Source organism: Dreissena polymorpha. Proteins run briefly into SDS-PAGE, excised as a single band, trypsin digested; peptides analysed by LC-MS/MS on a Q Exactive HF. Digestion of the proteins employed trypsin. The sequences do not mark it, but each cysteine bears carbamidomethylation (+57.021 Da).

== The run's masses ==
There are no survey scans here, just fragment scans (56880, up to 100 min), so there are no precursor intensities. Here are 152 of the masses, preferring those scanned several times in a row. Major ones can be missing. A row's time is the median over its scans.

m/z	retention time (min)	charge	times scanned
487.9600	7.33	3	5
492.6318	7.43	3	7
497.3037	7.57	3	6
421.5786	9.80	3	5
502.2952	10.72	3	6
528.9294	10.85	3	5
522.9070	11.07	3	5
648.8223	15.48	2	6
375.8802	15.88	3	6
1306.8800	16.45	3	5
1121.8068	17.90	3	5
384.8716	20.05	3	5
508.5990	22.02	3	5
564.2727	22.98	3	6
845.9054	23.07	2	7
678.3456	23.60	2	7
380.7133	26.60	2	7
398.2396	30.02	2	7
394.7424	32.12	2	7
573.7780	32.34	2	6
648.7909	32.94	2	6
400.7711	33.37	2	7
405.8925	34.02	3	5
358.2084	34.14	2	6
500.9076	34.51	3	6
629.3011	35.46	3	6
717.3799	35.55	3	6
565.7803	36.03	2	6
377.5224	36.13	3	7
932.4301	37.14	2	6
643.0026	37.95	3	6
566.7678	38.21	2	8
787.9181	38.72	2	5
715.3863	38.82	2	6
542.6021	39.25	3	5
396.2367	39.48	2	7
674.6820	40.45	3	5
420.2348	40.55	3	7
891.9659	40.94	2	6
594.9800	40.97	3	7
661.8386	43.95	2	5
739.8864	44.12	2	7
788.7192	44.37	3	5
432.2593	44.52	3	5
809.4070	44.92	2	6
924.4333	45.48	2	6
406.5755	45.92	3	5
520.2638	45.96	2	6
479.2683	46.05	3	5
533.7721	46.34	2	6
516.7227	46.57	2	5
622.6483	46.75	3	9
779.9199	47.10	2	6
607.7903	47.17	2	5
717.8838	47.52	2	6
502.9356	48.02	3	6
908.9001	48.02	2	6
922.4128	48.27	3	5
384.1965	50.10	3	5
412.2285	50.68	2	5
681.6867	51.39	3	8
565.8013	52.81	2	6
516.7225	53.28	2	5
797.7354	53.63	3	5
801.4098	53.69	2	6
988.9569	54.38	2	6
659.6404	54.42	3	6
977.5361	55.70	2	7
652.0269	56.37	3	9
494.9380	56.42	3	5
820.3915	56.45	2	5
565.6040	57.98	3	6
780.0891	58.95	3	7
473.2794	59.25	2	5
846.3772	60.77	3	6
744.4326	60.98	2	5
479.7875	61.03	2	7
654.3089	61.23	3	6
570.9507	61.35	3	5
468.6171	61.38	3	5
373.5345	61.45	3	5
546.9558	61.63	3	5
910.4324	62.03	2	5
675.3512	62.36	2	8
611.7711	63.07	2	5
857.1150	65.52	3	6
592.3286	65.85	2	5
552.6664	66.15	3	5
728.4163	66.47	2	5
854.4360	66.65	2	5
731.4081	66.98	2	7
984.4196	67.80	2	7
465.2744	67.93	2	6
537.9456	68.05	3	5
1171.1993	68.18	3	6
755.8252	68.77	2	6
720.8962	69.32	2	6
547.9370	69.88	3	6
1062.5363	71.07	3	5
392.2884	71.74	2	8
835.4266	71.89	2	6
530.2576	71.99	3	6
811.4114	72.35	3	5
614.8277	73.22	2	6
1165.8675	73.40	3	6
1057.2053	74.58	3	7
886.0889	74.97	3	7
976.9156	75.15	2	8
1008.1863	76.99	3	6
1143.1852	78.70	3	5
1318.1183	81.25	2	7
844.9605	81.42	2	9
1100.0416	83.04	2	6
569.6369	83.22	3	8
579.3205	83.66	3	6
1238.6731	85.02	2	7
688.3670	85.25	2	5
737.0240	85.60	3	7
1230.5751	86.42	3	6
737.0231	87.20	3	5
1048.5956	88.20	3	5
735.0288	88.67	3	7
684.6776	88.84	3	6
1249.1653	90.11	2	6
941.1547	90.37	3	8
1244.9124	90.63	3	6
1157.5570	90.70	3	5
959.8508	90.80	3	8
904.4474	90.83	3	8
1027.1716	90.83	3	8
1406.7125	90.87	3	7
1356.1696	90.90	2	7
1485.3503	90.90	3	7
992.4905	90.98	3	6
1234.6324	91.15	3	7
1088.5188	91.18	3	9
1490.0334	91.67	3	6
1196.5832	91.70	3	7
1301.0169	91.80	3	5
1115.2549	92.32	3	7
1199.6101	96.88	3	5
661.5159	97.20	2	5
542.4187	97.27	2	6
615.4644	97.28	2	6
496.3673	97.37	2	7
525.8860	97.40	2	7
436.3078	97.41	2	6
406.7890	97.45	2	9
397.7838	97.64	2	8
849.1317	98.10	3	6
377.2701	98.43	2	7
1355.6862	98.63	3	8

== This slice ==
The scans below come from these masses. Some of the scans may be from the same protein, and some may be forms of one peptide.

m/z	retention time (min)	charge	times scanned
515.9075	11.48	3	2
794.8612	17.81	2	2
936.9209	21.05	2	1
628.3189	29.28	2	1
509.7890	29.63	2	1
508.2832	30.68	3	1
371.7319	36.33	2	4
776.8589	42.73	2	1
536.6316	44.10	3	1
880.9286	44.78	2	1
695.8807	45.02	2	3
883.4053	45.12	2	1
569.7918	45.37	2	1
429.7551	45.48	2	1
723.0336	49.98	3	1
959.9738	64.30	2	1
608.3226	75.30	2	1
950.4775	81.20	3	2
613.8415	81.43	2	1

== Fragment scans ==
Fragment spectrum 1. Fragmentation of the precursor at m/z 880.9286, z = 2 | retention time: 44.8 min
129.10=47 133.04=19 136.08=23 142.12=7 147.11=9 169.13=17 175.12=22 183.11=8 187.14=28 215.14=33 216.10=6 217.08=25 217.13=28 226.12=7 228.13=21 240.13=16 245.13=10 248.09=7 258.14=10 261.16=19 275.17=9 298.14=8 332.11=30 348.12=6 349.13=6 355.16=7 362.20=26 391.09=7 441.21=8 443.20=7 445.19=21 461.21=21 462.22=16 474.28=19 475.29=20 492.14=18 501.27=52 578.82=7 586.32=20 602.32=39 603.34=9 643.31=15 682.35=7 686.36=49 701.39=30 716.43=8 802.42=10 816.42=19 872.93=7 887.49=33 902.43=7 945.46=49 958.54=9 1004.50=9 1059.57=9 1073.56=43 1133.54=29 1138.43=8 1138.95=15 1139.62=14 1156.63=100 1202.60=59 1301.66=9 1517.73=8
Sequences that fit:
- ITDDCPTAGNIQLTNK	0.99
Annotated peaks:
- 147.11: y1 +K
- 261.16: y2 +N
- 362.20: y3 +T
- 475.29: y4 +L
- 603.34: y5 +Q
- 716.43: y6 +I
- 887.49: y8 +GN
- 958.54: y9 +A
- 1059.57: y10 +T
- 1156.63: y11 +P
- 578.82: y11 2+
- 215.14: b2 +IT
- 445.19: b4 +DD
- 129.10: y1-H2O
- 586.32: y5-NH3
- 1139.62: y11-NH3
- 187.14: a2
- 332.11: TDD internal
- 391.09: DDC internal
- 441.21: PTAGN internal
- 492.14: TDDC internal
- 133.04: Imm-C(cam)

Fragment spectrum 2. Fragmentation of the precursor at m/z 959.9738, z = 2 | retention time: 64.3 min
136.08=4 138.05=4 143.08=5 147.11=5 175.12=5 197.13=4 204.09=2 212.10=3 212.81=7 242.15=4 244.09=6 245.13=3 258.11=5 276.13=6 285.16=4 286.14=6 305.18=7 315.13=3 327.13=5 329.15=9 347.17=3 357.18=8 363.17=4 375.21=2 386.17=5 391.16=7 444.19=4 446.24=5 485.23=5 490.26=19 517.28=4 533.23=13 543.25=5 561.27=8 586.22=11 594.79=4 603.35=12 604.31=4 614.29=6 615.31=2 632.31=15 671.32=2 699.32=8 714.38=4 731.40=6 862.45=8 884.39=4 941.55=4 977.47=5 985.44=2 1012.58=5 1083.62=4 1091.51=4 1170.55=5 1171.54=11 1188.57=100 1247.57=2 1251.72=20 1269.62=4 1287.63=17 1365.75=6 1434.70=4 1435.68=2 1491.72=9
Sequences that fit:
- AAVDAGFVPNDMQIGQTGK	0.99
Annotated peaks:
- 147.11: y1 +K
- 305.18: y3 +TG
- 490.26: y5 +GQ
- 603.35: y6 +I
- 731.40: y7 +Q
- 862.45: y8 +M
- 977.47: y9 +D
- 1091.51: y10 +N
- 1188.57: y11 +P
- 594.79: y11 2+
- 1287.63: y12 +V
- 1434.70: y13 +F
- 1491.72: y14 +G
- 143.08: b2 +AA
- 242.15: b3 +V
- 357.18: b4 +D
- 485.23: b6 +AG
- 632.31: b7 +F
- 714.38: y7-NH3
- 1170.55: y11-H2O
- 1171.54: y11-NH3
- 1269.62: y12-H2O
- 614.29: b7-H2O
- 604.31: a7
- 197.13: VP internal
- 212.10: PN internal
- 244.09: DAG internal
- 276.13: AGF internal
- 286.14: AVD internal
- 327.13: PND internal
- 375.21: AGFV internal
- 391.16: DAGF internal
- 699.32: PNDMQI internal
Looks chimeric with: GVSM(+15.99)YNPAAAAQLQAAALR (2+, m/z 960.00): y1 175.12, y9 941.55, y10 1012.58, y11 1083.62, y13 1251.72, y14 1365.75

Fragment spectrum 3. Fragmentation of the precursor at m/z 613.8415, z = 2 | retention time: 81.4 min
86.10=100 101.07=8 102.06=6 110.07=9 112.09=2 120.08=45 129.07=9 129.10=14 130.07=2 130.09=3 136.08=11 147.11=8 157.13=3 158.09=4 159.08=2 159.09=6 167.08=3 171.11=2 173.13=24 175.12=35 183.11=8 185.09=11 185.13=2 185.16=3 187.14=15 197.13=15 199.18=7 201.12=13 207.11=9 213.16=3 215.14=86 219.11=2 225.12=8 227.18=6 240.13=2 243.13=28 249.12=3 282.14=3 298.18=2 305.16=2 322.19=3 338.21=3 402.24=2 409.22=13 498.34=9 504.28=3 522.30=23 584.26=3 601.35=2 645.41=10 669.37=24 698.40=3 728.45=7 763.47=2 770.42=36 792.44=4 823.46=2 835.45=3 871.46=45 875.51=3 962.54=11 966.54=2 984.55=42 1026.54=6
Sequences that fit:
- EILTTFLSFR	0.99
Annotated peaks:
- 175.12: y1 +R
- 322.19: y2 +F
- 409.22: y3 +S
- 522.30: y4 +L
- 669.37: y5 +F
- 770.42: y6 +T
- 871.46: y7 +T
- 984.55: y8 +L
- 243.13: b2 +EI
- 158.09: y1-NH3
- 305.16: y2-NH3
- 966.54: y8-H2O
- 225.12: b2-H2O
- 338.21: b3-H2O
- 102.06: a1
- 215.14: a2
- 173.13: LS-CO internal
- 183.11: LS-H2O internal
- 199.18: IL-CO internal
- 201.12: LS internal
- 227.18: IL internal
- 249.12: TF internal
- 86.10: Imm-L/I
- 112.09: Imm-R-NH3
- 120.08: Imm-F

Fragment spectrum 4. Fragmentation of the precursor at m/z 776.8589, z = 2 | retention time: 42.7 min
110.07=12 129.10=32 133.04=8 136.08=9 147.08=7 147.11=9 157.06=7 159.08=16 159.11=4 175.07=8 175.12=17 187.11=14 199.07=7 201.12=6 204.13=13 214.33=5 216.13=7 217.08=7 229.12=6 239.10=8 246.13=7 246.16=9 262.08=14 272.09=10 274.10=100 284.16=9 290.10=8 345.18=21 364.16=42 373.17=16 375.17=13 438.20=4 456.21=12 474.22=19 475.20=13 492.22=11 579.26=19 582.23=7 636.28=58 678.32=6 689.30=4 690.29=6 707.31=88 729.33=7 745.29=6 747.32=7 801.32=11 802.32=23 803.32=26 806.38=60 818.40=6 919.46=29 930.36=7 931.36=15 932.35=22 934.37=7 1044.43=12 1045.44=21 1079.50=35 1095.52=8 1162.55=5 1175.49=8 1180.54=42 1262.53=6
Sequences that fit:
- TGDVTCLVAGSQCGK	0.99
Annotated peaks:
- 147.11: y1 +K
- 204.13: y2 +G
- 364.16: y3 +C
- 492.22: y4 +Q
- 579.26: y5 +S
- 636.28: y6 +G
- 707.31: y7 +A
- 806.38: y8 +V
- 919.46: y9 +L
- 1079.50: y10 +C
- 1180.54: y11 +T
- 159.08: b2 +TG
- 274.10: b3 +D
- 373.17: b4 +V
- 474.22: b5 +T
- 129.10: y1-H2O
- 187.11: y2-NH3
- 475.20: y4-NH3
- 689.30: y7-H2O
- 690.29: y7-NH3
- 1162.55: y11-H2O
- 456.21: b5-H2O
- 729.33: b7-H2O
- 345.18: a4
- 201.12: VT internal
- 262.08: TC internal
- 375.17: TCL internal
- 133.04: Imm-C(cam)

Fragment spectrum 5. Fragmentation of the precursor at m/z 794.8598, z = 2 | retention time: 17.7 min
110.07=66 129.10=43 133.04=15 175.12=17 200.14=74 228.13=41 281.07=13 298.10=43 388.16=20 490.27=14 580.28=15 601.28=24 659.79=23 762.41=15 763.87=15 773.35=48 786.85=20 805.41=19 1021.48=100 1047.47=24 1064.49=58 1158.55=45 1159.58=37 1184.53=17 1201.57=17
Sequences that fit:
- NICHGSDSVESGK(+43.01)R	0.35
- anything else	0.65
Annotated peaks:
- 175.12: y1 +R
- 490.27: y4 +SGK(+43.01)
- 805.41: y7 +SVE
- 1064.49: y10 +GSD
- 601.28: y11 2+ +H
- 228.13: b2 +NI
- 388.16: b3 +C
- 1047.47: y10-NH3
- 1184.53: y11-NH3
- 200.14: a2
- 298.10: CH internal
- 110.07: Imm-H
- 133.04: Imm-C(cam)

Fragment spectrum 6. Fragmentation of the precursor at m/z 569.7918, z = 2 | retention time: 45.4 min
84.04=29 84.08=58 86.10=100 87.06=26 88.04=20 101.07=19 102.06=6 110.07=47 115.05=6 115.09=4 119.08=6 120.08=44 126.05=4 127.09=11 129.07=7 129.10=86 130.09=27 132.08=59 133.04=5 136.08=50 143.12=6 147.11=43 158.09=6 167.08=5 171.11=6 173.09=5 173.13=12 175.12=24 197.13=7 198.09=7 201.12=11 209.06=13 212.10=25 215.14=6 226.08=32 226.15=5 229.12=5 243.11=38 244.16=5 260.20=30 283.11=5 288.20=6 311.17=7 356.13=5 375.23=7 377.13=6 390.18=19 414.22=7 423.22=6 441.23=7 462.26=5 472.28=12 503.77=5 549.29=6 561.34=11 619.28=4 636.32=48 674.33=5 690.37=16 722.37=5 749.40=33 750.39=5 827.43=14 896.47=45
Sequences that fit:
- NQFLSSSDLK	0.99
Annotated peaks:
- 147.11: y1 +K
- 260.20: y2 +L
- 375.23: y3 +D
- 462.26: y4 +S
- 549.29: y5 +S
- 636.32: y6 +S
- 749.40: y7 +L
- 896.47: y8 +F
- 243.11: b2 +NQ
- 390.18: b3 +F
- 129.10: y1-H2O
- 130.09: y1-NH3
- 503.77: y9-H2O 2+
- 226.08: b2-NH3
- 87.06: a1
- 173.13: LS-CO internal
- 201.12: LS internal
- 229.12: DL internal
- 377.13: SSSD internal
- 84.04: Imm-Q-NH3
- 84.08: Imm-K-NH3
- 86.10: Imm-L/I
- 88.04: Imm-D
- 101.07: Imm-Q
- 120.08: Imm-F

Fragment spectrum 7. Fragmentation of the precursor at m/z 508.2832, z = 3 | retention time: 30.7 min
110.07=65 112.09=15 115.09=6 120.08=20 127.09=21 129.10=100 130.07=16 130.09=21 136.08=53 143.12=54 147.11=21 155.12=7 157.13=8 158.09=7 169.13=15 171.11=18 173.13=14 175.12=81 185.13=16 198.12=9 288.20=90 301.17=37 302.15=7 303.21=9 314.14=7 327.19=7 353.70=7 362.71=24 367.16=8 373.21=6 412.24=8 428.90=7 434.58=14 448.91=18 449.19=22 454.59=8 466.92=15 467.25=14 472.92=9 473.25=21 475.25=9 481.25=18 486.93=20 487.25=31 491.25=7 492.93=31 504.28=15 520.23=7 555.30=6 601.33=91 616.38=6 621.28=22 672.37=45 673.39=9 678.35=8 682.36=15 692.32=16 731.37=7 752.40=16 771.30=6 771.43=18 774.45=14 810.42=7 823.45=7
Sequences that fit:
- HKQSSLAVAPTDLR	0.98
Annotated peaks:
- 175.12: y1 +R
- 288.20: y2 +L
- 504.28: y4 +TD
- 601.33: y5 +P
- 301.17: y5 2+
- 672.37: y6 +A
- 771.43: y7 +V
- 481.25: b4
- 752.40: b7 +SLA
- 158.09: y1-NH3
- 487.25: y4-NH3
- 314.14: PTD internal
- 110.07: Imm-H
- 112.09: Imm-R-NH3

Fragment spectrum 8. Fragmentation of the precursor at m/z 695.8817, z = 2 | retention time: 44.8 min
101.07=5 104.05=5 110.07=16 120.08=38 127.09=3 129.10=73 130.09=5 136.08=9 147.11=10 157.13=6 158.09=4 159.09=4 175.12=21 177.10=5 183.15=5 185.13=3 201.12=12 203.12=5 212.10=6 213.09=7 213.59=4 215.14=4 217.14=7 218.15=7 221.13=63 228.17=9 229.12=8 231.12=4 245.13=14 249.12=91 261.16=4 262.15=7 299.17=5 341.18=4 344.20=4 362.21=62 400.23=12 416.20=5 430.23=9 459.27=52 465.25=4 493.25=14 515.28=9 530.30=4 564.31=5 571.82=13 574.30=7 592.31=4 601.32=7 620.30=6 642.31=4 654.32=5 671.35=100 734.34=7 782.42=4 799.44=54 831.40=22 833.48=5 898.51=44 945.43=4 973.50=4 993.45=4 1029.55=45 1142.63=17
Sequences that fit:
- TFIMVKPDGVQR	0.99
Annotated peaks:
- 175.12: y1 +R
- 459.27: y4 +GVQ
- 574.30: y5 +D
- 671.35: y6 +P
- 799.44: y7 +K
- 400.23: y7 2+
- 898.51: y8 +V
- 1029.55: y9 +M
- 515.28: y9 2+
- 1142.63: y10 +I
- 571.82: y10 2+
- 249.12: b2 +TF
- 362.21: b3 +I
- 493.25: b4 +M
- 592.31: b5 +V
- 158.09: y1-NH3
- 654.32: y6-NH3
- 782.42: y7-NH3
- 231.12: b2-H2O
- 344.20: b3-H2O
- 221.13: a2
- 465.25: a4
- 213.09: PD internal
- 217.14: IM-CO internal
- 228.17: VK internal
- 245.13: IM internal
- 261.16: FI internal
- 341.18: KPD internal
- 101.07: Imm-Q
- 104.05: Imm-M
- 120.08: Imm-F

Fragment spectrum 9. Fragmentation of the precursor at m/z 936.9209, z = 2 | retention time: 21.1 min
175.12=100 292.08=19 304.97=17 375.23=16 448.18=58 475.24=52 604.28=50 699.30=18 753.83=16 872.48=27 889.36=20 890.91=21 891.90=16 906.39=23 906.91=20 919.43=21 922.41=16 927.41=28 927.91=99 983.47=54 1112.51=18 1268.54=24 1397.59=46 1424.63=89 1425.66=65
Sequences that fit:
- MCRPSQEHLEEHYR picked at isotope +1	0.99
Annotated peaks:
- 175.12: y1 +R
- 475.24: y3 +HY
- 604.28: y4 +E
- 983.47: y7 +HLE
- 1112.51: y8 +E
- 292.08: b2 +MC
- 448.18: b3 +R
- 889.36: b7
- 1268.54: b10 +HLE
- 1397.59: b11 +E
- 699.30: b11 2+
- 927.41: p-H2O 2+
- 927.91: p-NH3 2+

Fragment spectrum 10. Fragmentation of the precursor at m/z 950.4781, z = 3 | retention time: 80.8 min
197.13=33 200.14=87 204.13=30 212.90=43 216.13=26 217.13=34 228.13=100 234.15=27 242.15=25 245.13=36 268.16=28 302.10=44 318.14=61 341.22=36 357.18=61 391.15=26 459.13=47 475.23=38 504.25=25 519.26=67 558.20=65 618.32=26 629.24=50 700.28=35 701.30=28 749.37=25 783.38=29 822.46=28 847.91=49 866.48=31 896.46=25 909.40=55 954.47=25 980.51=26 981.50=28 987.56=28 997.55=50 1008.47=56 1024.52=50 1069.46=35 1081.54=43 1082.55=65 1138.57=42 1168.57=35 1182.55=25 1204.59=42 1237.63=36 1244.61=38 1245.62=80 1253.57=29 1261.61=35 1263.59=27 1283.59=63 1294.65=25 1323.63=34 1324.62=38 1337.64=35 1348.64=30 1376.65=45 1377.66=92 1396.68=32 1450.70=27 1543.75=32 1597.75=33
Sequences that fit:
- SKPFFPGLITYM(+15.99)TSGPVVCMVWEGK picked at isotope +2	0.90
Annotated peaks:
- 204.13: y2 +GK
- 519.26: y4 +WE
- 618.32: y5 +V
- 749.37: y6 +M
- 909.40: y7 +C
- 1008.47: y8 +V
- 1204.59: y10 +PV
- 1261.61: y11 +G
- 1348.64: y12 +S
- 216.13: b2 +SK
- 987.56: b9

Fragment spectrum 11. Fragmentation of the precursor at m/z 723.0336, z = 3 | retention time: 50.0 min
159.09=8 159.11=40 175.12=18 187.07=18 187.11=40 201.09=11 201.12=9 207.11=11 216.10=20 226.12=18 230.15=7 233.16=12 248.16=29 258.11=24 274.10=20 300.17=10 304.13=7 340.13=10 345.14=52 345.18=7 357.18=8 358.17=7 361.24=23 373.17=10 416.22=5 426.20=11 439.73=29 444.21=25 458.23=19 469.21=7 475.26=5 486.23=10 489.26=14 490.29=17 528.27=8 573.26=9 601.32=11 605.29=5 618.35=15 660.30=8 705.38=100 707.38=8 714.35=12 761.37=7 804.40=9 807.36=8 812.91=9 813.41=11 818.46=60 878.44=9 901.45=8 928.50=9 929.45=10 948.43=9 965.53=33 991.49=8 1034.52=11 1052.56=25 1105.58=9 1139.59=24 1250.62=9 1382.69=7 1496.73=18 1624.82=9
Sequences that fit:
- VSGEAVKNDQSSFISQELTK	0.99
Annotated peaks:
- 248.16: y2 +TK
- 361.24: y3 +L
- 490.29: y4 +E
- 618.35: y5 +Q
- 705.38: y6 +S
- 818.46: y7 +I
- 965.53: y8 +F
- 1052.56: y9 +S
- 1139.59: y10 +S
- 1382.69: y12 +DQ
- 1496.73: y13 +N
- 1624.82: y14 +K
- 812.91: y14 2+
- 1034.52: y19 2+
- 187.11: b2 +VS
- 373.17: b4 +GE
- 444.21: b5 +A
- 230.15: y2-H2O
- 601.32: y5-NH3
- 1250.62: y11-NH3
- 804.40: y14-NH3 2+
- 226.12: b3-H2O
- 426.20: b5-H2O
- 159.11: a2
- 345.18: a4
- 416.22: a5
- 187.07: GE internal
- 201.09: EA internal
- 201.12: IS internal
- 216.10: QS internal
- 258.11: QE internal
- 274.10: SGE internal
- 345.14: SQE internal
- 357.18: GEAV internal
- 358.17: KND internal
- 458.23: ISQE internal
- 486.23: KNDQ internal
- 813.41: y14 2+ 13C

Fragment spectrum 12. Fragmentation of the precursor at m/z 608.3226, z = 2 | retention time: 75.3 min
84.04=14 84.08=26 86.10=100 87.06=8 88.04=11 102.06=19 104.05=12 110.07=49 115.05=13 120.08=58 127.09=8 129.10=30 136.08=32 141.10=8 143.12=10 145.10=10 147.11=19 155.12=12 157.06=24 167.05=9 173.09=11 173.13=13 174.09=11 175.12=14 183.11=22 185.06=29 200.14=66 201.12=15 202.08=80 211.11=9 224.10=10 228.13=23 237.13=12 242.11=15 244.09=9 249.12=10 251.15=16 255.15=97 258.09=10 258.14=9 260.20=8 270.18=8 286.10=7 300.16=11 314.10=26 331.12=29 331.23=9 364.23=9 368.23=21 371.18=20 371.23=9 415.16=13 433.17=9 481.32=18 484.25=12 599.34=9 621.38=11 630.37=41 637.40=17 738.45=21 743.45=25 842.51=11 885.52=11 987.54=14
Sequences that fit:
- SNEFTGVLLHV	0.99
Annotated peaks:
- 255.15: y2 +HV
- 368.23: y3 +L
- 481.32: y4 +L
- 637.40: y6 +GV
- 738.45: y7 +T
- 885.52: y8 +F
- 202.08: b2 +SN
- 331.12: b3 +E
- 237.13: y2-H2O
- 185.06: b2-NH3
- 314.10: b3-NH3
- 174.09: a2
- 244.09: NE internal
- 249.12: FT internal
- 251.15: LH internal
- 258.14: TGV internal
- 270.18: GVL internal
- 364.23: LLH internal
- 371.23: TGVL internal
- 84.04: Imm-E-H2O
- 86.10: Imm-L/I
- 87.06: Imm-N
- 102.06: Imm-E
- 110.07: Imm-H
- 120.08: Imm-F

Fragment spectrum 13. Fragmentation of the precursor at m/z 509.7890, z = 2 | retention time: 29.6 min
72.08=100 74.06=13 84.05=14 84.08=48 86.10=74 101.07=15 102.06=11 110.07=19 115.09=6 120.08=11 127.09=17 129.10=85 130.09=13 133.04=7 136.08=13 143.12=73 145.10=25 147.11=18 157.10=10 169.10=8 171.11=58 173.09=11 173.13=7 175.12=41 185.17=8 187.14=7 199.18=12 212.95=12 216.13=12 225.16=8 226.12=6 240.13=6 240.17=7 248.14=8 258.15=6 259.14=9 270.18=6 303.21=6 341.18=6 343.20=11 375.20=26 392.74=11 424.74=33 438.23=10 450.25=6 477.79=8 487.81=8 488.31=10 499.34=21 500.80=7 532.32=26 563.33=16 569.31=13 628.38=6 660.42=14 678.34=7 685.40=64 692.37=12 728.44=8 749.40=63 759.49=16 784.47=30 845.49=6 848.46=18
Sequences that fit:
- GLVGEIM(+15.99)KR	0.99
Annotated peaks:
- 175.12: y1 +R
- 303.21: y2 +K
- 450.25: y3 +M(+15.99)
- 563.33: y4 +I
- 692.37: y5 +E
- 749.40: y6 +G
- 375.20: y6 2+
- 848.46: y7 +V
- 424.74: y7 2+
- 171.11: b2 +GL
- 270.18: b3 +V
- 499.34: y4-CH4SO
- 628.38: y5-CH4SO
- 685.40: y6-CH4SO
- 343.20: y6-CH4SO 2+
- 784.47: y7-CH4SO
- 392.74: y7-CH4SO 2+
- 438.23: b5-H2O
- 143.12: a2
- 477.79: p-CH4SO 2+
- 129.10: VG-CO internal
- 157.10: VG internal
- 72.08: Imm-V
- 84.05: Imm-E-H2O
- 84.08: Imm-K-NH3
- 86.10: Imm-L/I
- 102.06: Imm-E

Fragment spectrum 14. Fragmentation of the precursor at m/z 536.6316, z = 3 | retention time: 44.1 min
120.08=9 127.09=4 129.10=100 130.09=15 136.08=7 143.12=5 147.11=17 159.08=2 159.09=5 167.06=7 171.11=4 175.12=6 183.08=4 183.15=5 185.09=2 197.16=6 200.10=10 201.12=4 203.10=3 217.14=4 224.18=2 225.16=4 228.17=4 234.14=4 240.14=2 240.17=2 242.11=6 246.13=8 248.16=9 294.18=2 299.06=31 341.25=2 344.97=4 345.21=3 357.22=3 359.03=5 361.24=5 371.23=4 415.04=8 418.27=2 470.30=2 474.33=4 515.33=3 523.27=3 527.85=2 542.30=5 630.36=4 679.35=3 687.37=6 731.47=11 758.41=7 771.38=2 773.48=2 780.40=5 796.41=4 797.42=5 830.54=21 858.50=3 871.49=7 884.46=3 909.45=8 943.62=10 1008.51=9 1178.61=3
Sequences that fit:
- VKTTGIVEVH(+15.99)FSFK	0.70
- anything else	0.30
Annotated peaks:
- 147.11: y1 +K
- 294.18: y2 +F
- 780.40: y6
- 909.45: y7 +E
- 1008.51: y8 +V
- 1178.61: y10 +GI
- 228.17: b2 +VK
- 129.10: y1-H2O
- 130.09: y1-NH3
- 120.08: Imm-F

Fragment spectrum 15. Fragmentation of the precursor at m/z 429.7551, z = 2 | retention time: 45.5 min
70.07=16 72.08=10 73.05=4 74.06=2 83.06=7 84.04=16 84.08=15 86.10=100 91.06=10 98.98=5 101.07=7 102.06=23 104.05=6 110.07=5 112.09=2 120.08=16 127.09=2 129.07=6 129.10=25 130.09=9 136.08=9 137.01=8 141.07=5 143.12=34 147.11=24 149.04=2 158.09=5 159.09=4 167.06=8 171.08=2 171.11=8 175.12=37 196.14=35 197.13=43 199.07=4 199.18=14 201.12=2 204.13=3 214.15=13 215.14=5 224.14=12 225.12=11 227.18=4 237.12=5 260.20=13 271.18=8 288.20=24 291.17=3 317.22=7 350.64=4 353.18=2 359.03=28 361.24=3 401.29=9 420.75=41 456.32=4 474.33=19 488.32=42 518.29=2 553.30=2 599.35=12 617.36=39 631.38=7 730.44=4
Sequences that fit:
- QLESLIR	0.90
Annotated peaks:
- 175.12: y1 +R
- 288.20: y2 +I
- 401.29: y3 +L
- 488.32: y4 +S
- 617.36: y5 +E
- 730.44: y6 +L
- 158.09: y1-NH3
- 271.18: y2-NH3
- 599.35: y5-H2O
- 224.14: b2-H2O
- 225.12: b2-NH3
- 353.18: b3-H2O
- 553.30: b5-H2O
- 101.07: a1
- 214.15: a2
- 420.75: p-H2O 2+
- 199.18: LI-CO internal
- 201.12: SL internal
- 227.18: LI internal
- 84.04: Imm-E-H2O
- 86.10: Imm-L/I
- 102.06: Imm-E
- 112.09: Imm-R-NH3

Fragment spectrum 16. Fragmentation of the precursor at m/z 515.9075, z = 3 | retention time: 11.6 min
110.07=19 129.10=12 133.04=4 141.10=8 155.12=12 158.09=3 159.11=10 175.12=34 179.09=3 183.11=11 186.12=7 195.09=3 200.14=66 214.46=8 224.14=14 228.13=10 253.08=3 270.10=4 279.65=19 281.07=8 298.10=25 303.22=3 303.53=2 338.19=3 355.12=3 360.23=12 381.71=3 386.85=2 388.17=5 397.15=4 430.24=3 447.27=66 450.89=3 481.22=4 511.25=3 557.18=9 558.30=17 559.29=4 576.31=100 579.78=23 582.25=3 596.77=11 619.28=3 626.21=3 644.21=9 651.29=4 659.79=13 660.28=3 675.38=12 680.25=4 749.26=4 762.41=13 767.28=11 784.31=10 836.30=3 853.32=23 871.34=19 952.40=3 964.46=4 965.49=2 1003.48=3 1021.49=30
Sequences that fit:
- NICHGSDSVESGKR	0.99
Annotated peaks:
- 175.12: y1 +R
- 303.22: y2 +K
- 360.23: y3 +G
- 447.27: y4 +S
- 224.14: y4 2+
- 576.31: y5 +E
- 675.38: y6 +V
- 338.19: y6 2+
- 762.41: y7 +S
- 381.71: y7 2+
- 964.46: y9 +SD
- 1021.49: y10 +G
- 511.25: y10 2+
- 579.78: y11 2+ +H
- 659.79: y12 2+ +C
- 228.13: b2 +NI
- 388.17: b3 +C
- 582.25: b5 +HG
- 784.31: b7 +SD
- 871.34: b8 +S
- 158.09: y1-NH3
- 430.24: y4-NH3
- 558.30: y5-H2O
- 279.65: y5-H2O 2+
- 1003.48: y10-H2O
- 651.29: y12-NH3 2+
- 767.28: b7-NH3
- 853.32: b8-H2O
- 952.40: b9-H2O
- 200.14: a2
- 186.12: GK internal
- 195.09: HG internal
- 270.10: CH-CO internal
- 298.10: CH internal
- 355.12: CHG internal
- 397.15: HGSD internal
- 110.07: Imm-H
- 133.04: Imm-C(cam)

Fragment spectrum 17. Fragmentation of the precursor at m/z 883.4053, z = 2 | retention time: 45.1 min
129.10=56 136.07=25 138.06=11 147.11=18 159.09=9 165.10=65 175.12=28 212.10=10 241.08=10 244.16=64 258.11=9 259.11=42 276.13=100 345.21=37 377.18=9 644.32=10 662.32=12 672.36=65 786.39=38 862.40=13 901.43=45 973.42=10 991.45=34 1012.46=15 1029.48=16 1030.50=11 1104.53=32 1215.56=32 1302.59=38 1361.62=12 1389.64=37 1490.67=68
Sequences that fit: no peptide assigned

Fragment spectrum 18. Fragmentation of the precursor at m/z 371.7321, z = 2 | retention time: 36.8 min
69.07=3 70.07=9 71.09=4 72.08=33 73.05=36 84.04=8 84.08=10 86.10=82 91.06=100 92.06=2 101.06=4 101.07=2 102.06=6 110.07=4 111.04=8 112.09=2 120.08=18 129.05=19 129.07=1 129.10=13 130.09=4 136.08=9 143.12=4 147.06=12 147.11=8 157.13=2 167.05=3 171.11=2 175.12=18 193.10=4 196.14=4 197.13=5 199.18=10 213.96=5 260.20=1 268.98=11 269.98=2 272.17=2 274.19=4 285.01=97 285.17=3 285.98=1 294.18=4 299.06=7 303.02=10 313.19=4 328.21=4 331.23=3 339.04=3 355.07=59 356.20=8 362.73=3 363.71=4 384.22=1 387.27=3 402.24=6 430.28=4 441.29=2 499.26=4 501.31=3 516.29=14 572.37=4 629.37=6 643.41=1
Sequences that fit:
- IAGVNIR	0.25
- LGLGINR	0.15
- anything else	0.60
Another sequence also explains some of the peaks.
Annotated peaks for the first candidate:
- 175.12: y1 +R
- 402.24: y3 +NI
- 501.31: y4 +V
- 629.37: y6 +AG
- 157.13: a2
- 362.73: p-H2O 2+
- 384.22: GVNI internal
- 72.08: Imm-V
- 86.10: Imm-L/I
- 112.09: Imm-R-NH3

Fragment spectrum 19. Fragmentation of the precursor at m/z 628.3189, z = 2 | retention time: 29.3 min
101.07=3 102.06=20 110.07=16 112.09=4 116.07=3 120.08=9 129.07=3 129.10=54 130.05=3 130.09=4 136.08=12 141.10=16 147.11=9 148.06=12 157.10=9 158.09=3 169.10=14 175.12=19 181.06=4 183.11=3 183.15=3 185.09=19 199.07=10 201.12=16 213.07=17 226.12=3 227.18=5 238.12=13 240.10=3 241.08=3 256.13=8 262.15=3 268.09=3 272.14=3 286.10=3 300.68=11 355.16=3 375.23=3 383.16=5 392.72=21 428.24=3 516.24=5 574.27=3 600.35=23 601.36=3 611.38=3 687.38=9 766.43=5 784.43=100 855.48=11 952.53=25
Sequences that fit:
- ESSPAPSPQISR	0.99
Annotated peaks:
- 175.12: y1 +R
- 262.15: y2 +S
- 375.23: y3 +I
- 600.35: y5 +PQ
- 687.38: y6 +S
- 784.43: y7 +P
- 392.72: y7 2+
- 855.48: y8 +A
- 428.24: y8 2+
- 952.53: y9 +P
- 158.09: y1-NH3
- 766.43: y7-H2O
- 199.07: b2-H2O
- 286.10: b3-H2O
- 383.16: b4-H2O
- 102.06: a1
- 141.10: PA-CO internal
- 157.10: SP-CO internal
- 169.10: PA internal
- 183.11: IS-H2O internal
- 185.09: SP internal
- 201.12: IS internal
- 226.12: PQ internal
- 238.12: SPA-H2O internal
- 256.13: SPA internal
- 101.07: Imm-Q
- 112.09: Imm-R-NH3

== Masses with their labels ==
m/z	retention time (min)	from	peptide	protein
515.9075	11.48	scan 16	NICHGSDSVESGKR	Nucleoside diphosphate kinase (A0A9D4KPC5)
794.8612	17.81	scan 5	NICHGSDSVESGK(+43.01)R (only a guess)	Nucleoside diphosphate kinase (A0A9D4KPC5), if the peptide is right
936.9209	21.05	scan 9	MCRPSQEHLEEHYR picked at isotope +1	Nucleoside diphosphate kinase (A0A9D4KPC5)
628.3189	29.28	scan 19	ESSPAPSPQISR	Connector enhancer of kinase suppressor of ras 2 (A0A9D4I2B7)
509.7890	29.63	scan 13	GLVGEIM(+15.99)KR	Nucleoside diphosphate kinase (A0A9D4KPC5)
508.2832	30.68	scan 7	HKQSSLAVAPTDLR	Connector enhancer of kinase suppressor of ras 2 (A0A9D4I2B7)
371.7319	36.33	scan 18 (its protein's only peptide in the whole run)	IAGVNIR (only a guess)	Uncharacterized protein (A0A9D4N7M0), if the peptide is right (rests on one peptide)
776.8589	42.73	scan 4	TGDVTCLVAGSQCGK	Electron transfer flavoprotein alpha/beta-subunit N-terminal domain-containing protein (A0A9D4KCJ6)
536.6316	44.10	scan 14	VKTTGIVEVH(+15.99)FSFK (uncertain)	Guanine nucleotide-binding protein G(O) subunit alpha (A0A9D4IJW6), if the peptide is right
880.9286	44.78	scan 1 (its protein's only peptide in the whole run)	ITDDCPTAGNIQLTNK	VWFA domain-containing protein (A0A9D4KCQ4) (rests on one peptide)
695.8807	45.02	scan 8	TFIMVKPDGVQR	Nucleoside diphosphate kinase (A0A9D4KPC5)
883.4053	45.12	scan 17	not assigned	-
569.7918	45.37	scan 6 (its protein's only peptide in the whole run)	NQFLSSSDLK	RRM domain-containing protein (A0A9D4RKQ4) (rests on one peptide)
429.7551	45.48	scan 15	QLESLIR	-
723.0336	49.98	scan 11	VSGEAVKNDQSSFISQELTK	Electron transfer flavoprotein alpha/beta-subunit N-terminal domain-containing protein (A0A9D4KCJ6)
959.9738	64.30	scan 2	AAVDAGFVPNDMQIGQTGK	Electron transfer flavoprotein alpha/beta-subunit N-terminal domain-containing protein (A0A9D4KCJ6)
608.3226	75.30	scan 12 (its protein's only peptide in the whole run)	SNEFTGVLLHV	C1q domain-containing protein (A0A9D4I4I8) (rests on one peptide)
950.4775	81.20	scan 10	SKPFFPGLITYM(+15.99)TSGPVVCMVWEGK picked at isotope +2	Nucleoside diphosphate kinase (A0A9D4KPC5)
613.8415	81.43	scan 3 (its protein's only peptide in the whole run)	EILTTFLSFR	Mab-21-like HhH/H2TH-like domain-containing protein (A0A9D4HTZ5) (rests on one peptide)

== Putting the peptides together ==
- Scans 2, 4 and 11: 3 peptides of Electron transfer flavoprotein alpha/beta-subunit N-terminal domain-containing protein (DPMN_110418, A0A9D4KCJ6). These scans cover residues 60-74, 200-219 and 263-281 of its 733 residues.
- Scans 7 and 19: 2 peptides of Connector enhancer of kinase suppressor of ras 2 (DPMN_046561, A0A9D4I2B7). These scans cover residues 863-888 of its 987 residues.
- Scans 8, 9, 10, 13 and 16: 5 peptides of Nucleoside diphosphate kinase (DPMN_116739, A0A9D4KPC5). These scans cover residues 9-29, 42-55, 59-83 and 117-130 of its 154 residues. Scan 5 may belong here too.